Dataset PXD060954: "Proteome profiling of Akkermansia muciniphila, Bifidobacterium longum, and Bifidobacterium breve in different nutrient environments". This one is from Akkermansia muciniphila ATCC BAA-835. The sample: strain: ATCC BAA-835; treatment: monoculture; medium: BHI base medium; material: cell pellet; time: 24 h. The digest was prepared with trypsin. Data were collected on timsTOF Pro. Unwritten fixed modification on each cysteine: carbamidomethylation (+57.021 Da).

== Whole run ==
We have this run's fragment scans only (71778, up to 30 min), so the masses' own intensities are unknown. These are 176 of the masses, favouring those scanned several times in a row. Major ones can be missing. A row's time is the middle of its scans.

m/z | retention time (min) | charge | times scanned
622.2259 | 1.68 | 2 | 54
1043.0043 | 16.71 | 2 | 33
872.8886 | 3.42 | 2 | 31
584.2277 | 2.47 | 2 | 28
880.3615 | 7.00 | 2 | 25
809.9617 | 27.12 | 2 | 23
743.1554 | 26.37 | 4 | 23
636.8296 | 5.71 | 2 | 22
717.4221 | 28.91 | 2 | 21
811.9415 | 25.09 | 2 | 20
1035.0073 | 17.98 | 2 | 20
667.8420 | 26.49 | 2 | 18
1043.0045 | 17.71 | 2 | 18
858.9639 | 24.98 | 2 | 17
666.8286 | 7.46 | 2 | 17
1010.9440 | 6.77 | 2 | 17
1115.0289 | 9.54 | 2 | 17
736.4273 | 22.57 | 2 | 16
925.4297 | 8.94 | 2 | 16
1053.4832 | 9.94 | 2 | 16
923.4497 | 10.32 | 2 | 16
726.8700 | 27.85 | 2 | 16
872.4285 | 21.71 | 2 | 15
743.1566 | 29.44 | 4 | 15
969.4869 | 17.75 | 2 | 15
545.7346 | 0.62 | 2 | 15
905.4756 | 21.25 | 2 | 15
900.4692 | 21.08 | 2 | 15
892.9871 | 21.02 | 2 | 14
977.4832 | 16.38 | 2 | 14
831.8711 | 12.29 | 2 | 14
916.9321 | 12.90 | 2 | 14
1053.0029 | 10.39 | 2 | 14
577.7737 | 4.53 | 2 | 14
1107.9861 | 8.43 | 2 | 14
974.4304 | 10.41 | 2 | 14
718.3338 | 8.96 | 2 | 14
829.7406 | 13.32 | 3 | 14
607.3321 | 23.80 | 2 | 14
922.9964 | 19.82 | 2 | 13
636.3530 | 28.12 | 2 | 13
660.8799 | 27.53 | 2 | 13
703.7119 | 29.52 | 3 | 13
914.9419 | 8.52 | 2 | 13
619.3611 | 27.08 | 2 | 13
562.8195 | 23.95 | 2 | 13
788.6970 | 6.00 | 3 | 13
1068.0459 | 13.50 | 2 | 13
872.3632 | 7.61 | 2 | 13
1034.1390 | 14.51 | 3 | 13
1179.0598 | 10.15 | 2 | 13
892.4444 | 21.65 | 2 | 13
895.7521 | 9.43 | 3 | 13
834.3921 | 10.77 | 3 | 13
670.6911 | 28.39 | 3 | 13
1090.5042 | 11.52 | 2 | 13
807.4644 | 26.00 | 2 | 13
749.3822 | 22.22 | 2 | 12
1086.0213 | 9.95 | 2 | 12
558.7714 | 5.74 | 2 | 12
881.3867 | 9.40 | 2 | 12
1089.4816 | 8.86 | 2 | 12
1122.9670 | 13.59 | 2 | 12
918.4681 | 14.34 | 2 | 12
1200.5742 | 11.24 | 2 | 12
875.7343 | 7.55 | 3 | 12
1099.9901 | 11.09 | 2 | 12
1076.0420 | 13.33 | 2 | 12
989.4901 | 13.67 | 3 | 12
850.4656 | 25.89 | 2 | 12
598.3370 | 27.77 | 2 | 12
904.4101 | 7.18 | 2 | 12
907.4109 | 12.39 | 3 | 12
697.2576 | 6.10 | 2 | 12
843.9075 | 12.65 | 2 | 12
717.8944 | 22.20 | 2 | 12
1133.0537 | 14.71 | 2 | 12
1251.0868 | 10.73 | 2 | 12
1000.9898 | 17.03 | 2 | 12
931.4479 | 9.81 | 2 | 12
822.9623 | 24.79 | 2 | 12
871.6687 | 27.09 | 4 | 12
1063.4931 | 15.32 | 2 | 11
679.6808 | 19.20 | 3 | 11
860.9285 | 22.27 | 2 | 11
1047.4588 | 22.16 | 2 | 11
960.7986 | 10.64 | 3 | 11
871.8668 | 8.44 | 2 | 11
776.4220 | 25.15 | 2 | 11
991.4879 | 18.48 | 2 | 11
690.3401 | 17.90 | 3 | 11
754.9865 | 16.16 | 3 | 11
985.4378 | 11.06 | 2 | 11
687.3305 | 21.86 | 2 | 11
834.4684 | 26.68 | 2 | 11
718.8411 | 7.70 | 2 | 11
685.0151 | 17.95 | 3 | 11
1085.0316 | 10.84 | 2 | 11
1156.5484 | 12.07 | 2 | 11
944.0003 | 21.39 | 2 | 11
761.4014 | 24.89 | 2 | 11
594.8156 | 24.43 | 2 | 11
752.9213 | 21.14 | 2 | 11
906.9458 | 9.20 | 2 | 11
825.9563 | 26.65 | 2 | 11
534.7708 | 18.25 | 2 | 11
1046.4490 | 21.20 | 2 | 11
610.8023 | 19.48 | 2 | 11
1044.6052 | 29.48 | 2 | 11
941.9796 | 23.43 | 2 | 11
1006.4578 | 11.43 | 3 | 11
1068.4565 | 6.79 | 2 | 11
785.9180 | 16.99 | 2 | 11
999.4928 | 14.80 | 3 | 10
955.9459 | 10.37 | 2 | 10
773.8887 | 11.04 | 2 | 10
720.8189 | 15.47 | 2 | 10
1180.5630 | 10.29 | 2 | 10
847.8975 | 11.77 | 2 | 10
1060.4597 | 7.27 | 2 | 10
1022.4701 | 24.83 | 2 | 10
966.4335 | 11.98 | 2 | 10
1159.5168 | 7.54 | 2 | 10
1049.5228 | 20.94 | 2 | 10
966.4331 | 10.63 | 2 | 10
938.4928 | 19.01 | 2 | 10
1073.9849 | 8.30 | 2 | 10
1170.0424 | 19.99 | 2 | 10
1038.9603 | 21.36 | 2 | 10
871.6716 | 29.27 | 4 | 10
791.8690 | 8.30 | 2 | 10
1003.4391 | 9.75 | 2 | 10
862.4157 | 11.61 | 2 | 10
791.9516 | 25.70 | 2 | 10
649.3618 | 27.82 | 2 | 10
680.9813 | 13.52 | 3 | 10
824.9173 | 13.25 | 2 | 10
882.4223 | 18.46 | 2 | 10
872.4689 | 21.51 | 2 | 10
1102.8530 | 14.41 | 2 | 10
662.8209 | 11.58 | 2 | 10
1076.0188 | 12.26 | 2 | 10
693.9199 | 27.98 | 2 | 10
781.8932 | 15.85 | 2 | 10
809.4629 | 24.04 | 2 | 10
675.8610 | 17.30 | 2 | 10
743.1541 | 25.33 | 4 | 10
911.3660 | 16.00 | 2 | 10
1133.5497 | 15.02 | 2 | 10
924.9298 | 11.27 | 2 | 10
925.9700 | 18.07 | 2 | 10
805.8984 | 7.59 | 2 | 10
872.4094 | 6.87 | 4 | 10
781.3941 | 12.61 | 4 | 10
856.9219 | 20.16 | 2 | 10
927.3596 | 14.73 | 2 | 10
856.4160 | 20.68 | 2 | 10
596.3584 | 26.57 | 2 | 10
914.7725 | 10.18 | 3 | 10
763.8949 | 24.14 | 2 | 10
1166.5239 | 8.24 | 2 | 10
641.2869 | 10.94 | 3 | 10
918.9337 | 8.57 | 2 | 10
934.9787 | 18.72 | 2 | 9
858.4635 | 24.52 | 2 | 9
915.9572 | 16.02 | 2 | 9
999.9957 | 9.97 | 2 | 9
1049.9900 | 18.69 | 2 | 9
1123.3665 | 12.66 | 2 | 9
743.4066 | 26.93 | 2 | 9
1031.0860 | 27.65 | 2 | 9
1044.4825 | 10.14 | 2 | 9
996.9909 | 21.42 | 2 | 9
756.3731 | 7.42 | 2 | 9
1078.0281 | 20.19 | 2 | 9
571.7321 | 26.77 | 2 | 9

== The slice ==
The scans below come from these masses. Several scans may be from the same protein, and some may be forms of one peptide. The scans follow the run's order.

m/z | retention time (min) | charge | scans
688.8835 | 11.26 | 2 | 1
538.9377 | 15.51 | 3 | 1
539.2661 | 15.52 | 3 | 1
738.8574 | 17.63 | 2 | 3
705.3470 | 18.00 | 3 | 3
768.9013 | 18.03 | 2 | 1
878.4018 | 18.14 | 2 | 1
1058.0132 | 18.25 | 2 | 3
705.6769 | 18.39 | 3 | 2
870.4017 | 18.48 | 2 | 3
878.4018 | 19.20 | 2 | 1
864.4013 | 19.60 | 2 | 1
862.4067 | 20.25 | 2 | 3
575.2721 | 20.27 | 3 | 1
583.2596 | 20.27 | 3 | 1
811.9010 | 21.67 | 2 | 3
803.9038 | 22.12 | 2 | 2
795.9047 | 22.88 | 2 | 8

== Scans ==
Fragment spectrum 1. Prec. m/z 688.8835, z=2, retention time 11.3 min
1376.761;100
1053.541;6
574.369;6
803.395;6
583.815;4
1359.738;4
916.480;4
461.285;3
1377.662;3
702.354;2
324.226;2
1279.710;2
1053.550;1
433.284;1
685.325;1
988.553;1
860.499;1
Best match: PIIHITNAQNQK (99%)
From: Alpha-glucan phosphorylase (Amuc_0235, B2UMC9)
Fragment ions:
702.354,y6
803.395,y7
916.480,y8
1053.541,y9
583.815,y10^2+
1279.710,y11
324.226,b3
461.285,b4
574.369,b5
860.499,b8
988.553,b9
685.325,y6-17
1376.761,parent

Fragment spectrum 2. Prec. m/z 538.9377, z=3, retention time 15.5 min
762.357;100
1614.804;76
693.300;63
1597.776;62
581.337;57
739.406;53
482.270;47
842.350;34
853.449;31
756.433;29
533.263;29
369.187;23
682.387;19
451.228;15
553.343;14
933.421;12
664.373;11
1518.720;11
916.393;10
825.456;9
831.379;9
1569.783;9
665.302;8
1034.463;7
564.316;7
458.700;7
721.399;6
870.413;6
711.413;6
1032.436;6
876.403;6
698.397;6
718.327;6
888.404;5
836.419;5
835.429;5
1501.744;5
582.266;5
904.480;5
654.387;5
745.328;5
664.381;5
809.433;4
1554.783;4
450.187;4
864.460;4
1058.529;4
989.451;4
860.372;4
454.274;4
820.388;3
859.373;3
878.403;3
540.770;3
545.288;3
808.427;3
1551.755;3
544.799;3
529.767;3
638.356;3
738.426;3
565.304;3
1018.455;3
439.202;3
Best match: RPDLVTGNPT(-18.01)MFER (90%)
From: Alpha-glucan phosphorylase (Amuc_0235, B2UMC9)
Fragment ions:
451.228,y3
582.266,y4
665.302,y5
762.357,y6
876.403,y7
933.421,y8
1034.463,y9
369.187,b3
482.270,b4
581.337,b5
682.387,b6
739.406,b7
853.449,b8
745.328,y6-17
859.373,y7-17
916.393,y8-17
458.700,y8-17^2+
564.316,b5-17
721.399,b7-18
836.419,b8-17
454.274,a4
553.343,a5
654.387,a6
711.413,a7
825.456,a8
533.263,parent-17^3+
1614.804,parent
860.372,y7-17 M+1

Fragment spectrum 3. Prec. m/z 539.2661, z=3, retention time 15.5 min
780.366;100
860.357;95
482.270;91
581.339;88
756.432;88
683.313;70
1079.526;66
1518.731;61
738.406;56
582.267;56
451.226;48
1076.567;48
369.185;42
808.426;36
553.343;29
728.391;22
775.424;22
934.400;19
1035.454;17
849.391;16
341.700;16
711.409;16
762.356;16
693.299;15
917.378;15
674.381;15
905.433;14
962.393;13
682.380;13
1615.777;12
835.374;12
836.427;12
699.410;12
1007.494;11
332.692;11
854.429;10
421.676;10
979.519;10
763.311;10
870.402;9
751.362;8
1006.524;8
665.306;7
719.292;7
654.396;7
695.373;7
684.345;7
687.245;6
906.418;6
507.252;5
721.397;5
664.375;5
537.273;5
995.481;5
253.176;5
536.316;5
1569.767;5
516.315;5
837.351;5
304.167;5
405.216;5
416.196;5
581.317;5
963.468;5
Relative to scan 2, the neutral mass is about 0.99 Da heavier. The peaks in common include scan 2's b3, b4, b5, b6, y3 and y4. Shifted by that mass: that scan's y8 to 934.400, y9 to 1035.454.
Best match: RPDLVTGN(-17.03)PTMFER (75%)
From: Alpha-glucan phosphorylase (Amuc_0235, B2UMC9), if the peptide is right
Fragment ions:
304.167,y2
451.226,y3
582.267,y4
683.313,y5
780.366,y6
934.400,y8
1035.454,y9
369.185,b3
482.270,b4
581.339,b5
682.380,b6
341.700,b6^2+
836.427,b8
665.306,y5-18
762.356,y6-18
860.357,y7-17
917.378,y8-17
664.375,b6-18
332.692,b6-18^2+
721.397,b7-18
553.343,a5
808.426,a8
1615.777,parent

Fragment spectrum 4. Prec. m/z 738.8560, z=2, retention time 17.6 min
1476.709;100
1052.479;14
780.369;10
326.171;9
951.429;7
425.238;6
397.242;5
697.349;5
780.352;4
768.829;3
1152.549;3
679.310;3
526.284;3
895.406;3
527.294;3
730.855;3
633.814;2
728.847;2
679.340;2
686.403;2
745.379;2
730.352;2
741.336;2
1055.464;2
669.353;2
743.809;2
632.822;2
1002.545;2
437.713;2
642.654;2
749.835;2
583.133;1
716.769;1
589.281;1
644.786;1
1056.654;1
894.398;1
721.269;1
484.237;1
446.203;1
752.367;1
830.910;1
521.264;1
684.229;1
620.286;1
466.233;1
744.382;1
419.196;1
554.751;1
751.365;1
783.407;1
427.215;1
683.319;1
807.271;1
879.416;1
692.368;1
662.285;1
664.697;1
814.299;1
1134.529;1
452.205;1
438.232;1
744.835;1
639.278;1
Best match: PDLVTGNPTMFER (99%)
From: Alpha-glucan phosphorylase (Amuc_0235, B2UMC9)
Fragment ions:
683.319,y5
780.369,y6
894.398,y7
951.429,y8
1052.479,y9
632.822,y11^2+
326.171,b3
425.238,b4
526.284,b5
697.349,b7
1134.529,y10-17
679.340,b7-18
397.242,a4
669.353,a7
730.352,parent-17^2+
1476.709,parent
730.855,parent-17^2+ M+1

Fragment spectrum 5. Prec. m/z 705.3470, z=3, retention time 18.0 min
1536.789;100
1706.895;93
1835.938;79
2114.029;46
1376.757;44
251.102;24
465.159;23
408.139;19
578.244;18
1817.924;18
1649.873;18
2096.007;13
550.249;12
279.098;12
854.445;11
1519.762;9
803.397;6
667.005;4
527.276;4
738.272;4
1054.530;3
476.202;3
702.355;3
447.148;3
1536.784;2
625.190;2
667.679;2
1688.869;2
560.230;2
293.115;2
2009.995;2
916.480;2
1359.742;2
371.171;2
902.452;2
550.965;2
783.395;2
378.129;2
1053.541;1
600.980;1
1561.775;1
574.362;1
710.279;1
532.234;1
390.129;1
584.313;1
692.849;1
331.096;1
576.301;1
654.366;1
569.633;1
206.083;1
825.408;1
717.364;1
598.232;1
Relative to scan 1, the neutral mass is about 737.27 Da heavier. Shared peaks include that scan's y6, y7, y8 and y9.
Best match: DYEGICPIIHITNAQNQK (99%)
From: Alpha-glucan phosphorylase (Amuc_0235, B2UMC9)
Fragment ions:
702.355,y6
803.397,y7
916.480,y8
1053.541,y9
527.276,y9^2+
1376.757,y12
1536.789,y13
1649.873,y14
1706.895,y15
569.633,y15^3+
1835.938,y16
667.005,y17^3+
279.098,b2
408.139,b3
465.159,b4
578.244,b5
738.272,b6
1359.742,y12-17
1519.762,y13-17
1688.869,y15-18
1817.924,y16-18
390.129,b3-18
447.148,b4-18
560.230,b5-18
251.102,a2
550.249,a5
710.279,a6
2114.029,parent
293.115,int. YE
371.171,int. ICP

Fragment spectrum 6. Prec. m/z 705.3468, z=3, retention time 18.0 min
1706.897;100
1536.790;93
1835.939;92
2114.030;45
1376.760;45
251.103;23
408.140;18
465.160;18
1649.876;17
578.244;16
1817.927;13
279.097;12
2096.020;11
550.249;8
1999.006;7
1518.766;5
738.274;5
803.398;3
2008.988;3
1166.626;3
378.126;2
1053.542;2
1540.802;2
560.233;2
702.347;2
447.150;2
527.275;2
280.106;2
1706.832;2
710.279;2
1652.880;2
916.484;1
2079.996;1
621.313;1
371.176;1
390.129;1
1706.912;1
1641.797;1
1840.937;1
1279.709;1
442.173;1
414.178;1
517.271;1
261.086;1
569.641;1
Same precursor as scan 5 and at about the same time. Recurring here: scan 5's y9, y9^2+, y12, y13, y14, y15, y15^3+ and y16.
Best match: DYEGICPIIHITNAQNQK (99%)
From: Alpha-glucan phosphorylase (Amuc_0235, B2UMC9)
Fragment ions:
517.271,y4
702.347,y6
803.398,y7
916.484,y8
1053.542,y9
527.275,y9^2+
1166.626,y10
1279.709,y11
1376.760,y12
1536.790,y13
1649.876,y14
1706.897,y15
569.641,y15^3+
1835.939,y16
1999.006,y17
279.097,b2
408.140,b3
465.160,b4
578.244,b5
738.274,b6
1817.927,y16-18
261.086,b2-18
390.129,b3-18
447.150,b4-18
560.233,b5-18
251.103,a2
550.249,a5
710.279,a6
2114.030,parent
371.176,int. ICP

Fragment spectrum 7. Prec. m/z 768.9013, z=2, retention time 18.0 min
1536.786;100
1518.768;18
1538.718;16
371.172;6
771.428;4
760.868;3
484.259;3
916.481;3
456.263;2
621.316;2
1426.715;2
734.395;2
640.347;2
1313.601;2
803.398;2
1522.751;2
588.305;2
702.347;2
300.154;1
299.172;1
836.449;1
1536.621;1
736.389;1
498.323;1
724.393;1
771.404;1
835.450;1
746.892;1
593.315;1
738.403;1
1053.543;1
Relative to scan 1, this peptide measures about 160.04 Da heavier. Recurring here: that scan's y6, y7, y8 and y9. Shifted by that mass: that scan's b3 to 484.259 (b4 here), b4 to 621.316 (b5 here), b5 to 734.395 (b6 here).
Best match: CPIIHITNAQNQK (90%)
From: Alpha-glucan phosphorylase (Amuc_0235, B2UMC9)
Fragment ions:
588.305,y5
702.347,y6
803.398,y7
916.481,y8
1053.543,y9
371.172,b3
484.259,b4
621.316,b5
734.395,b6
835.450,b7
456.263,a4
1536.786,parent
836.449,b7 M+1

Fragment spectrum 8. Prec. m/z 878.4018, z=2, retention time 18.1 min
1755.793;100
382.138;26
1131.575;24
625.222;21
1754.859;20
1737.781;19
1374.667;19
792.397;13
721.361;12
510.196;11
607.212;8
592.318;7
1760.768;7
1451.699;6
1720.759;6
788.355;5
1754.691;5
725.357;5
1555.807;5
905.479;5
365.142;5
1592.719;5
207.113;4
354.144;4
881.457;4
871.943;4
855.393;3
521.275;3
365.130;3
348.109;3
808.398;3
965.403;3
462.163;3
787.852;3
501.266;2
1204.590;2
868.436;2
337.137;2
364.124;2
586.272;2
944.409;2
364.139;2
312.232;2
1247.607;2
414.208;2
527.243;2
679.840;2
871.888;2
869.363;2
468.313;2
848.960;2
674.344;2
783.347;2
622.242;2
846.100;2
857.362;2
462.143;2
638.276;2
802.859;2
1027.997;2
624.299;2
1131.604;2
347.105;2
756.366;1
Best match: YW(+31.99)QDPELAEAFQAR (90%)
From: Alpha-glucan phosphorylase (Amuc_0235, B2UMC9)
Fragment ions:
592.318,y5
721.361,y6
792.397,y7
905.479,y8
1131.575,y10
1374.667,y12
1592.719,y13
382.138,b2
510.196,b3
625.222,b4
788.355,y13-17^2+
364.124,b2-18
607.212,b4-18
354.144,a2
1755.793,parent
462.163,int. W(+31.99)QD

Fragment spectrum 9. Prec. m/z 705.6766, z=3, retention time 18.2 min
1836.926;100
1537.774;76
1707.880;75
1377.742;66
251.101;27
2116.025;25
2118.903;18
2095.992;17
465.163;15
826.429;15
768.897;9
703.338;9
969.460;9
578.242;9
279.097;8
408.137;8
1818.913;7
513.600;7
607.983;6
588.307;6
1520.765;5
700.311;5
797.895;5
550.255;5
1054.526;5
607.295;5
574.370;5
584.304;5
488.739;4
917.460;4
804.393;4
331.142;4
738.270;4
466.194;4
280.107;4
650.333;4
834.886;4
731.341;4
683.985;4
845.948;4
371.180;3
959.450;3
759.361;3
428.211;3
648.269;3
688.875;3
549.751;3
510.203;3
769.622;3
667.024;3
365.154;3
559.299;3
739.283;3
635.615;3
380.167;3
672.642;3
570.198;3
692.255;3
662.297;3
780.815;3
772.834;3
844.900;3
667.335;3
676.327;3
Compared with scan 5, the neutral mass is about 0.99 Da heavier. The peaks in common include that scan's b2, b3, b4, b5 and b6. Shifted by that mass: scan 5's y6 to 703.338, y7 to 804.393, y8 to 917.460, y9 to 1054.526, y12 to 1377.742.
Best match: DYEGICPIIHITN(+0.98)AQNQK (95%)
From: Alpha-glucan phosphorylase (Amuc_0235, B2UMC9)
Fragment ions:
588.307,y5
703.338,y6
804.393,y7
917.460,y8
1054.526,y9
584.304,y10^2+
1377.742,y12
1537.774,y13
1707.880,y15
1836.926,y16
667.335,y17^3+
279.097,b2
408.137,b3
465.163,b4
578.242,b5
738.270,b6
1520.765,y13-17
1818.913,y16-18
251.101,a2
331.142,int. GIC
574.370,int. PIIHI

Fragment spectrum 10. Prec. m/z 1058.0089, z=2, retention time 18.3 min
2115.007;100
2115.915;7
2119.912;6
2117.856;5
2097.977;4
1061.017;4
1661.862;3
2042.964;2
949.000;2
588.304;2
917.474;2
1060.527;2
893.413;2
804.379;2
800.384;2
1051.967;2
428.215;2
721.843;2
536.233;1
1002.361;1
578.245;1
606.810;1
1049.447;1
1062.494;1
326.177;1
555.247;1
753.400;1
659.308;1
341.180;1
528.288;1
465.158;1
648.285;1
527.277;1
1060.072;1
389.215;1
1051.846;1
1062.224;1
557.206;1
Same neutral mass as scan 9, in a different charge state and at about the same time. The peaks in common include scan 9's b4, b5, y5, y7 and y8.
Best match: DYEGICPIIHITN(+0.98)AQNQK (85%)
From: Alpha-glucan phosphorylase (Amuc_0235, B2UMC9)
Fragment ions:
389.215,y3
588.304,y5
804.379,y7
917.474,y8
465.158,b4
578.245,b5
2115.007,parent

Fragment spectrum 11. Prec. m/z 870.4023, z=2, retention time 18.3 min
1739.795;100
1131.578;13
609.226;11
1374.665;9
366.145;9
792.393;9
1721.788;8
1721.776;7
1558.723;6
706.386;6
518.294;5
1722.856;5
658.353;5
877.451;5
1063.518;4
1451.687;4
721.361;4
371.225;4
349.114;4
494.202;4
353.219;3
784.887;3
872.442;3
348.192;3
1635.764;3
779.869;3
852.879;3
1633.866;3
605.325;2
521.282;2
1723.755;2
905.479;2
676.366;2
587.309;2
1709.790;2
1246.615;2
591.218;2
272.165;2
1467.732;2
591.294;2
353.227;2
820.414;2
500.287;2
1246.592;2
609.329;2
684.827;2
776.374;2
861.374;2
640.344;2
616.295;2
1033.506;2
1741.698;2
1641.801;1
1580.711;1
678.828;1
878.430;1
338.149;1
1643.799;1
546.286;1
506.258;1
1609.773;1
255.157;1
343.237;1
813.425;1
Against scan 8, this peptide measures about 16.00 Da lighter. Recurring here: that scan's y6, y7, y8, y10 and y12. Shifted by that mass: scan 8's b2 to 366.145, b3 to 494.202, b4 to 609.226.
Best match: YW(+15.99)QDPELAEAFQAR (75%)
From: Alpha-glucan phosphorylase (Amuc_0235, B2UMC9), if the peptide is right
Fragment ions:
521.282,y4
721.361,y6
792.393,y7
905.479,y8
1131.578,y10
1246.615,y11
1374.665,y12
366.145,b2
494.202,b3
609.226,b4
678.828,y12-18^2+
1558.723,y13-18
779.869,y13-18^2+
591.218,b4-18
338.149,a2
1739.795,parent

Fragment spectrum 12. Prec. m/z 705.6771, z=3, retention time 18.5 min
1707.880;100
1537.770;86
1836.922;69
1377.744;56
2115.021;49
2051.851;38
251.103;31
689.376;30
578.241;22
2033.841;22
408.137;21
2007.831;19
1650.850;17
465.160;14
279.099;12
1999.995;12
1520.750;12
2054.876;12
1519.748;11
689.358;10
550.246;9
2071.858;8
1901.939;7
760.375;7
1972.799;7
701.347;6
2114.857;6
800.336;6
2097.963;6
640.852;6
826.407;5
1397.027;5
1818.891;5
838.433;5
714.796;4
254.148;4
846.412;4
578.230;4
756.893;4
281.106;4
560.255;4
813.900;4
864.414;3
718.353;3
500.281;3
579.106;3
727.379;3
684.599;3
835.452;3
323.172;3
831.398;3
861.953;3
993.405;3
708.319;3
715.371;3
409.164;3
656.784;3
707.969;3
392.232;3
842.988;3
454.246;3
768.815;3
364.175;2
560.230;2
Best match: DYEGICPIIHITN(+0.98)AQNQK (20%) or DYEGICPIIHITNAQN(+0.98)QK (15%)
These differ only in where the modification sits.
From: Alpha-glucan phosphorylase (Amuc_0235, B2UMC9), if the peptide is right
Fragment ions, taking the likeliest candidate:
640.852,y11^2+
1377.744,y12
689.376,y12^2+
1537.770,y13
1650.850,y14
1707.880,y15
1836.922,y16
1999.995,y17
279.099,b2
408.137,b3
465.160,b4
578.241,b5
1519.748,y13-18
1520.750,y13-17
760.375,y13-18^2+
1818.891,y16-18
560.230,b5-18
251.103,a2
550.246,a5
2115.021,parent

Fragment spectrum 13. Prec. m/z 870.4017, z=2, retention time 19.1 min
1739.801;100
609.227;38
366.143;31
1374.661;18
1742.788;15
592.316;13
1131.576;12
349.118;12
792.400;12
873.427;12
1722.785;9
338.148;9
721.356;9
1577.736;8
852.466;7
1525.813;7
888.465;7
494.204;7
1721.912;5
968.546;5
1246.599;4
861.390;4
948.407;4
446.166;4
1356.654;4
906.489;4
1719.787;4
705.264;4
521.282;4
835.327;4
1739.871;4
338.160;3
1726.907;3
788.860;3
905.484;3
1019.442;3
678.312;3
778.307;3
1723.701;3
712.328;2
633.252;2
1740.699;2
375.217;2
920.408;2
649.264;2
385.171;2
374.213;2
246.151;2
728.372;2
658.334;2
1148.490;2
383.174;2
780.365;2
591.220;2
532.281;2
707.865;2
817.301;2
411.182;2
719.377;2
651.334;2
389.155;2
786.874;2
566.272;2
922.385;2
Compared with scan 8, this peptide measures about 16.00 Da lighter. Recurring here: scan 8's y5, y6, y7, y8, y10 and y12. Moved by the same mass: that scan's b2 to 366.143, b3 to 494.204, b4 to 609.227.
Best match: YW(+15.99)QDPELAEAFQAR (90%)
From: Alpha-glucan phosphorylase (Amuc_0235, B2UMC9)
Fragment ions:
374.213,y3
521.282,y4
592.316,y5
721.356,y6
792.400,y7
905.484,y8
1131.576,y10
1246.599,y11
1374.661,y12
788.860,y13^2+
366.143,b2
494.204,b3
609.227,b4
835.327,b6
948.407,b7
1019.442,b8
1148.490,b9
888.465,y8-17
1356.654,y12-18
780.365,y13-17^2+
591.220,b4-18
817.301,b6-18
338.148,a2
920.408,a7
861.390,parent-18^2+
1739.801,parent
446.166,int. W(+15.99)QD

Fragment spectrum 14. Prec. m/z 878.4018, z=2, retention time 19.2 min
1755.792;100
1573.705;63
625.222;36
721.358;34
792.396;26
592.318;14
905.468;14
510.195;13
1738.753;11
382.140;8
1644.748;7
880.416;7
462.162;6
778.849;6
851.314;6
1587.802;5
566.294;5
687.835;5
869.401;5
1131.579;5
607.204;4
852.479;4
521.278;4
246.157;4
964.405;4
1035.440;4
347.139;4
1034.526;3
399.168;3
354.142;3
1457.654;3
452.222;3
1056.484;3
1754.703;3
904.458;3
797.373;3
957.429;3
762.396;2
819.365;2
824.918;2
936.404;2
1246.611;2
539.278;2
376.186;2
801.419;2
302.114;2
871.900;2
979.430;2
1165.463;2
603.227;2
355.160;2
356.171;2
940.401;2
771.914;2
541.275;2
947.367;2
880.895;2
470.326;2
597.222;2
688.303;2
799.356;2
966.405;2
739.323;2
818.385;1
The same precursor as scan 8. The peaks in common include scan 8's b2, b3, b4, y5, y6, y7, y8 and y10.
Best match: YW(+31.99)QDPELAEAFQAR (90%)
From: Alpha-glucan phosphorylase (Amuc_0235, B2UMC9)
Fragment ions:
246.157,y2
521.278,y4
592.318,y5
721.358,y6
792.396,y7
905.468,y8
1034.526,y9
1131.579,y10
566.294,y10^2+
1246.611,y11
687.835,y12^2+
382.140,b2
510.195,b3
625.222,b4
851.314,b6
964.405,b7
1035.440,b8
607.204,b4-18
947.367,b7-17
354.142,a2
936.404,a7
869.401,parent-18^2+
1755.792,parent
462.162,int. W(+31.99)QD

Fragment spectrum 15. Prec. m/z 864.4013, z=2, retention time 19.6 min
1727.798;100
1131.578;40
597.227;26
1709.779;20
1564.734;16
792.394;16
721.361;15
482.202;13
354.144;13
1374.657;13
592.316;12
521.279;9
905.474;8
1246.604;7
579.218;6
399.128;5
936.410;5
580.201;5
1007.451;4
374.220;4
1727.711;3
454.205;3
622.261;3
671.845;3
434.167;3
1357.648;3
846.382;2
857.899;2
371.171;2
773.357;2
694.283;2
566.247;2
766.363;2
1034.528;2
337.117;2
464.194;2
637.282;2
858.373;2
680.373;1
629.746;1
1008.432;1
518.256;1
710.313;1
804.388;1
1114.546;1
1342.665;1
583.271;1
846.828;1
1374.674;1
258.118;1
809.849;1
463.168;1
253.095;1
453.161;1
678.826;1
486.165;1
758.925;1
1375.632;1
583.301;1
Relative to scan 13, the neutral mass is about 12.00 Da lighter. Shared peaks include scan 13's y4, y5, y6, y7, y8, y10, y11 and y12. Shifted by that mass: scan 13's b2 to 354.144, b3 to 482.202, b4 to 597.227, b7 to 936.410, b8 to 1007.451.
Best match: YW(+3.99)QDPELAEAFQAR (90%)
From: Alpha-glucan phosphorylase (Amuc_0235, B2UMC9)
Fragment ions:
374.220,y3
521.279,y4
592.316,y5
721.361,y6
792.394,y7
905.474,y8
1034.528,y9
1131.578,y10
1246.604,y11
1374.657,y12
1564.734,y13
354.144,b2
482.202,b3
597.227,b4
694.283,b5
936.410,b7
1007.451,b8
1114.546,y10-17
1357.648,y12-17
678.826,y12-18^2+
464.194,b3-18
579.218,b4-18
580.201,b4-17
454.205,a3
1727.798,parent
434.167,int. W(+3.99)QD

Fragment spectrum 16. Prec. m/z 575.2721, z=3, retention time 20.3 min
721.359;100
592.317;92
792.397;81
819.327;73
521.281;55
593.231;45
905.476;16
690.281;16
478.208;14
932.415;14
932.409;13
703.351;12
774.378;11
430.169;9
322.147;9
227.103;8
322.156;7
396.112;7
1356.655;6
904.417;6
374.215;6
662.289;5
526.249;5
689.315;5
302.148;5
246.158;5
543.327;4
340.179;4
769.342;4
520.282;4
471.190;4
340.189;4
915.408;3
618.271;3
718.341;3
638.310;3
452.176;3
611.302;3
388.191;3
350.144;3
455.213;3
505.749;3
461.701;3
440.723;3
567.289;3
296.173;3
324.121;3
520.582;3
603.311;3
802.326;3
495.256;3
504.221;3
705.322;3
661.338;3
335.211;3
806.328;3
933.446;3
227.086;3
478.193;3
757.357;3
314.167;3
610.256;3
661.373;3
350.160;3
Against scan 15, the neutral mass is about 3.99 Da lighter. Shared peaks include scan 15's y3, y4, y5, y6, y7 and y8. Shifted by that mass: scan 15's b2 to 350.144, b3 to 478.208, b4 to 593.231, b5 to 690.281, b7 to 932.415.
Best match: YWQDPELAEAFQAR (99%)
From: Alpha-glucan phosphorylase (Amuc_0235, B2UMC9)
Fragment ions:
246.158,y2
374.215,y3
521.281,y4
592.317,y5
721.359,y6
792.397,y7
905.476,y8
350.144,b2
478.208,b3
593.231,b4
690.281,b5
819.327,b6
932.415,b7
703.351,y6-18
774.378,y7-18
388.191,y7-17^2+
1356.655,y12-18
322.156,a2
662.289,a5
904.417,a7
227.103,int. PE
314.167,int. ELA
430.169,int. WQD
455.213,int. DPEL
611.302,int. PELAEA

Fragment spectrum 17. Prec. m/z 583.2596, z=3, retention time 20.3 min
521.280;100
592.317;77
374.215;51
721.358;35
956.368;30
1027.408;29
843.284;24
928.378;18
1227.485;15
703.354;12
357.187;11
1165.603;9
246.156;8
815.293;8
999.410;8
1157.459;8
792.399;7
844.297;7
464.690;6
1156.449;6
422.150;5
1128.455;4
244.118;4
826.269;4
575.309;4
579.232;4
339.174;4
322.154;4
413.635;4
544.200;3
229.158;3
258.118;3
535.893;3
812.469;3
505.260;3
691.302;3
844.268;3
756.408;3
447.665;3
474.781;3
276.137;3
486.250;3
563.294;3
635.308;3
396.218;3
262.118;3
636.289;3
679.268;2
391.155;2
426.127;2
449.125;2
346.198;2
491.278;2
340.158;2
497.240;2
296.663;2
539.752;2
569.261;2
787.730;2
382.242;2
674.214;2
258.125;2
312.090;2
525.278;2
Against scan 16, this peptide measures about 23.96 Da heavier. Recurring here: that scan's y2, y3, y4, y5, y6 and y7. Moved by the same mass: scan 16's b6 to 843.284, b7 to 956.368.
Best match: YWQDPELAEAFQAR + an aluminium ion in place of three protons (+23.958 Da) (site open) (90%)
From: Alpha-glucan phosphorylase (Amuc_0235, B2UMC9)
Fragment ions:
246.156,y2
374.215,y3
521.280,y4
592.317,y5
296.663,y5^2+
721.358,y6
792.399,y7
843.284,b6
956.368,b7
1027.408,b8
1156.449,b9
1227.485,b10
357.187,y3-17
703.354,y6-18
691.302,y12-17^2+
826.269,b6-17
322.154,a2
815.293,a6
928.378,a7
999.410,a8
1128.455,a9
1157.459,b9 M+1

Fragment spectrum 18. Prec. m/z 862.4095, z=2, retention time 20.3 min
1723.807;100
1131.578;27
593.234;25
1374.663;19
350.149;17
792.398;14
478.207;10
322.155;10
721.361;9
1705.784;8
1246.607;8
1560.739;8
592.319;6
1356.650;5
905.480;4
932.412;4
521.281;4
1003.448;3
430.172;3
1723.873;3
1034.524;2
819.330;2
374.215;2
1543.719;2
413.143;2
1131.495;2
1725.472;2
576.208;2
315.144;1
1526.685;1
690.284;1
Same neutral mass as scan 16, at another charge and at about the same time. Shared peaks include scan 16's b6, b7, y3, y4, y5, y6, y7 and y8.
Best match: YWQDPELAEAFQAR (99%)
From: Alpha-glucan phosphorylase (Amuc_0235, B2UMC9)
Fragment ions:
374.215,y3
521.281,y4
592.319,y5
721.361,y6
792.398,y7
905.480,y8
1034.524,y9
1131.578,y10
1246.607,y11
1374.663,y12
1560.739,y13
350.149,b2
478.207,b3
593.234,b4
690.284,b5
819.330,b6
932.412,b7
1003.448,b8
1356.650,y12-18
1543.719,y13-17
576.208,b4-17
322.155,a2
1723.807,parent
315.144,int. WQ
430.172,int. WQD

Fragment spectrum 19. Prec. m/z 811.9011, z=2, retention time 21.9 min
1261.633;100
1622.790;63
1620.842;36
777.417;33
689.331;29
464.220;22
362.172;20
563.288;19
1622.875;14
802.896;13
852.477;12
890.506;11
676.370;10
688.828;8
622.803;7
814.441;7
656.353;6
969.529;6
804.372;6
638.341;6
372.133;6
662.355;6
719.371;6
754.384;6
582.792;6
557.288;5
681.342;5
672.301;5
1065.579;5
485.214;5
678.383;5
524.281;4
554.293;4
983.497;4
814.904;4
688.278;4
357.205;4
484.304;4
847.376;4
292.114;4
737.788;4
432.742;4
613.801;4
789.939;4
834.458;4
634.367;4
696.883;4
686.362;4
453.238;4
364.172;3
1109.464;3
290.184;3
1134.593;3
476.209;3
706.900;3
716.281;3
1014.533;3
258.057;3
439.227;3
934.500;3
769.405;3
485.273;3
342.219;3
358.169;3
Best match: VFDPNCLTIVW(+31.99)AR (85%)
From: Alpha-glucan phosphorylase (Amuc_0235, B2UMC9)
Fragment ions:
464.220,y3
563.288,y4
676.370,y5
777.417,y6
890.506,y7
582.792,y9^2+
1261.633,y10
688.828,y11^2+
362.172,b3
622.803,y10-17^2+
802.896,parent-18^2+
1622.790,parent
372.133,int. PNC
485.214,int. PNCL

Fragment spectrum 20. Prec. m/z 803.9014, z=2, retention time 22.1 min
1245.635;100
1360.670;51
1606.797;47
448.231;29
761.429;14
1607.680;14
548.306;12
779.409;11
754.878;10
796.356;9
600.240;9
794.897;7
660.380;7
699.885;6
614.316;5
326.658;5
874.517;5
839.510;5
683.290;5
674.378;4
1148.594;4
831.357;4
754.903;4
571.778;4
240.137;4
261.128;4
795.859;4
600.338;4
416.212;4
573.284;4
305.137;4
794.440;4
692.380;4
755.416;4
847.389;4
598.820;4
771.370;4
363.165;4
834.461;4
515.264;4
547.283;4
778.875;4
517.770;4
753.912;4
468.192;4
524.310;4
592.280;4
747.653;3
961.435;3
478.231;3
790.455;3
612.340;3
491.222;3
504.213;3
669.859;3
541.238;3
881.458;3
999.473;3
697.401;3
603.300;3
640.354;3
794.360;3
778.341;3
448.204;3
Relative to scan 19, the neutral mass is about 16.00 Da lighter. Moved by the same mass: that scan's y3 to 448.231, y5 to 660.380, y6 to 761.429, y7 to 874.517, y10 to 1245.635.
Best match: VFDPNCLTIVW(+15.99)AR (70%)
From: Alpha-glucan phosphorylase (Amuc_0235, B2UMC9), if the peptide is right
Fragment ions:
448.231,y3
660.380,y5
761.429,y6
874.517,y7
517.770,y8^2+
1148.594,y9
1245.635,y10
1360.670,y11
614.316,y10-18^2+
794.897,parent-18^2+
1606.797,parent

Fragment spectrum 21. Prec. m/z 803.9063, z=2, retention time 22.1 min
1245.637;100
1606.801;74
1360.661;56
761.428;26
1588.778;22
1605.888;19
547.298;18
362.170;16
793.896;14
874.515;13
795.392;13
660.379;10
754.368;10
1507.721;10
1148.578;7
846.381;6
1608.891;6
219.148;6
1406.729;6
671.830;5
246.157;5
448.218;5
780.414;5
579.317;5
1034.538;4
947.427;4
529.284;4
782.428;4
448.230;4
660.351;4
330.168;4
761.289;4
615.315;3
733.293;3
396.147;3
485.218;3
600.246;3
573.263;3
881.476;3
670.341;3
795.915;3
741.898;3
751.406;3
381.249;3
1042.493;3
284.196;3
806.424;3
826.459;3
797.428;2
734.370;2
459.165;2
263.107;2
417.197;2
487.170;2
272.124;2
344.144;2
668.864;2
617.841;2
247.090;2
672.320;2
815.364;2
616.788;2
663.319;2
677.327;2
Relative to scan 19, the neutral mass is about 15.99 Da lighter. The peaks in common include that scan's b3. Shifted by that mass: scan 19's y3 to 448.230, y4 to 547.298, y5 to 660.379, y6 to 761.428, y7 to 874.515.
Best match: VFDPNCLTIVW(+15.99)AR (90%)
From: Alpha-glucan phosphorylase (Amuc_0235, B2UMC9)
Fragment ions:
246.157,y2
448.230,y3
547.298,y4
660.379,y5
761.428,y6
874.515,y7
1034.538,y8
1148.578,y9
1245.637,y10
1360.661,y11
1507.721,y12
754.368,y12^2+
362.170,b3
573.263,b5
733.293,b6
846.381,b7
947.427,b8
529.284,y4-18
671.830,y11-18^2+
672.320,y11-17^2+
1042.493,b9-18
219.148,a2
795.392,parent-17^2+
1606.801,parent
485.218,int. PNCL

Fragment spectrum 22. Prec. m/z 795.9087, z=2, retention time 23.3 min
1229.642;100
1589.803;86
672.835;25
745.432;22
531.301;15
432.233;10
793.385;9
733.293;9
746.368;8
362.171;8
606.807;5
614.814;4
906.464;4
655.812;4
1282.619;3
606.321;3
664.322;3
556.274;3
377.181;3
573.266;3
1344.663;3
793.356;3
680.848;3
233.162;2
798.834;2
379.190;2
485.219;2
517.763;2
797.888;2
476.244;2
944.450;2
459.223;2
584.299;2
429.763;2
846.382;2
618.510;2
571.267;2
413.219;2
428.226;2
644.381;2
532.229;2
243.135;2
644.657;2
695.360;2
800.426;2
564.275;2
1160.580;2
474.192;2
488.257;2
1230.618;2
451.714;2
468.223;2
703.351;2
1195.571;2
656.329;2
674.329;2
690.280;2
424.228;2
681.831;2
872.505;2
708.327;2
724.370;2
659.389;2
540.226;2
Relative to scan 21, the neutral mass is about 16.00 Da lighter. Recurring here: scan 21's b3, b5, b6 and b7. Shifted by that mass: that scan's y3 to 432.233, y4 to 531.301, y5 to 644.381, y6 to 745.432, y10 to 1229.642.
Best match: VFDPNCLTIVWAR (99%)
From: Alpha-glucan phosphorylase (Amuc_0235, B2UMC9)
Fragment ions:
432.233,y3
531.301,y4
644.381,y5
745.432,y6
429.763,y7^2+
1229.642,y10
1344.663,y11
672.835,y11^2+
746.368,y12^2+
362.171,b3
459.223,b4
573.266,b5
733.293,b6
846.382,b7
606.321,y10-18^2+
606.807,y10-17^2+
664.322,y11-17^2+
485.219,int. PNCL

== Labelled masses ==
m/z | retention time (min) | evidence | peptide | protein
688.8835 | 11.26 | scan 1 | PIIHITNAQNQK | Alpha-glucan phosphorylase (B2UMC9)
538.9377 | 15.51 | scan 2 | RPDLVTGNPT(-18.01)MFER | Alpha-glucan phosphorylase (B2UMC9)
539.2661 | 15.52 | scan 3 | RPDLVTGN(-17.03)PTMFER (uncertain) | Alpha-glucan phosphorylase (B2UMC9), if the peptide is right
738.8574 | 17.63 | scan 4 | PDLVTGNPTMFER | Alpha-glucan phosphorylase (B2UMC9)
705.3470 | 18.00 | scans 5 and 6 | DYEGICPIIHITNAQNQK | Alpha-glucan phosphorylase (B2UMC9)
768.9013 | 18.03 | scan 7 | CPIIHITNAQNQK | Alpha-glucan phosphorylase (B2UMC9)
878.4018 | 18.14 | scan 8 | YW(+31.99)QDPELAEAFQAR | Alpha-glucan phosphorylase (B2UMC9)
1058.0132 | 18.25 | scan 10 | DYEGICPIIHITN(+0.98)AQNQK | Alpha-glucan phosphorylase (B2UMC9)
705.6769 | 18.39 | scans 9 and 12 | DYEGICPIIHITN(+0.98)AQNQK | Alpha-glucan phosphorylase (B2UMC9)
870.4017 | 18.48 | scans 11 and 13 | YW(+15.99)QDPELAEAFQAR | Alpha-glucan phosphorylase (B2UMC9)
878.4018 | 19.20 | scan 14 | YW(+31.99)QDPELAEAFQAR | Alpha-glucan phosphorylase (B2UMC9)
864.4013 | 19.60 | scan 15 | YW(+3.99)QDPELAEAFQAR | Alpha-glucan phosphorylase (B2UMC9)
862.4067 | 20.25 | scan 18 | YWQDPELAEAFQAR | Alpha-glucan phosphorylase (B2UMC9)
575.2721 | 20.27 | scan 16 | YWQDPELAEAFQAR | Alpha-glucan phosphorylase (B2UMC9)
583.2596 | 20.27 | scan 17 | YWQDPELAEAFQAR, carrying an aluminium ion in place of three protons (+23.958 Da) at an undetermined site | Alpha-glucan phosphorylase (B2UMC9)
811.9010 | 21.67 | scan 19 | VFDPNCLTIVW(+31.99)AR | Alpha-glucan phosphorylase (B2UMC9)
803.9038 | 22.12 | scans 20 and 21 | VFDPNCLTIVW(+15.99)AR | Alpha-glucan phosphorylase (B2UMC9)
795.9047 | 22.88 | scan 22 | VFDPNCLTIVWAR | Alpha-glucan phosphorylase (B2UMC9)

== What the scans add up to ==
- Scans 1, 2, 4, 5, 6, 7, 8, 9, 10, 13, 14, 15, 16, 17, 18, 19, 21 and 22: 7 peptides of Alpha-glucan phosphorylase (Amuc_0235, B2UMC9). These scans cover residues 286-317, 344-356 and 363-376 of its 554 residues. Scans 3, 11, 12 and 20 may belong here too.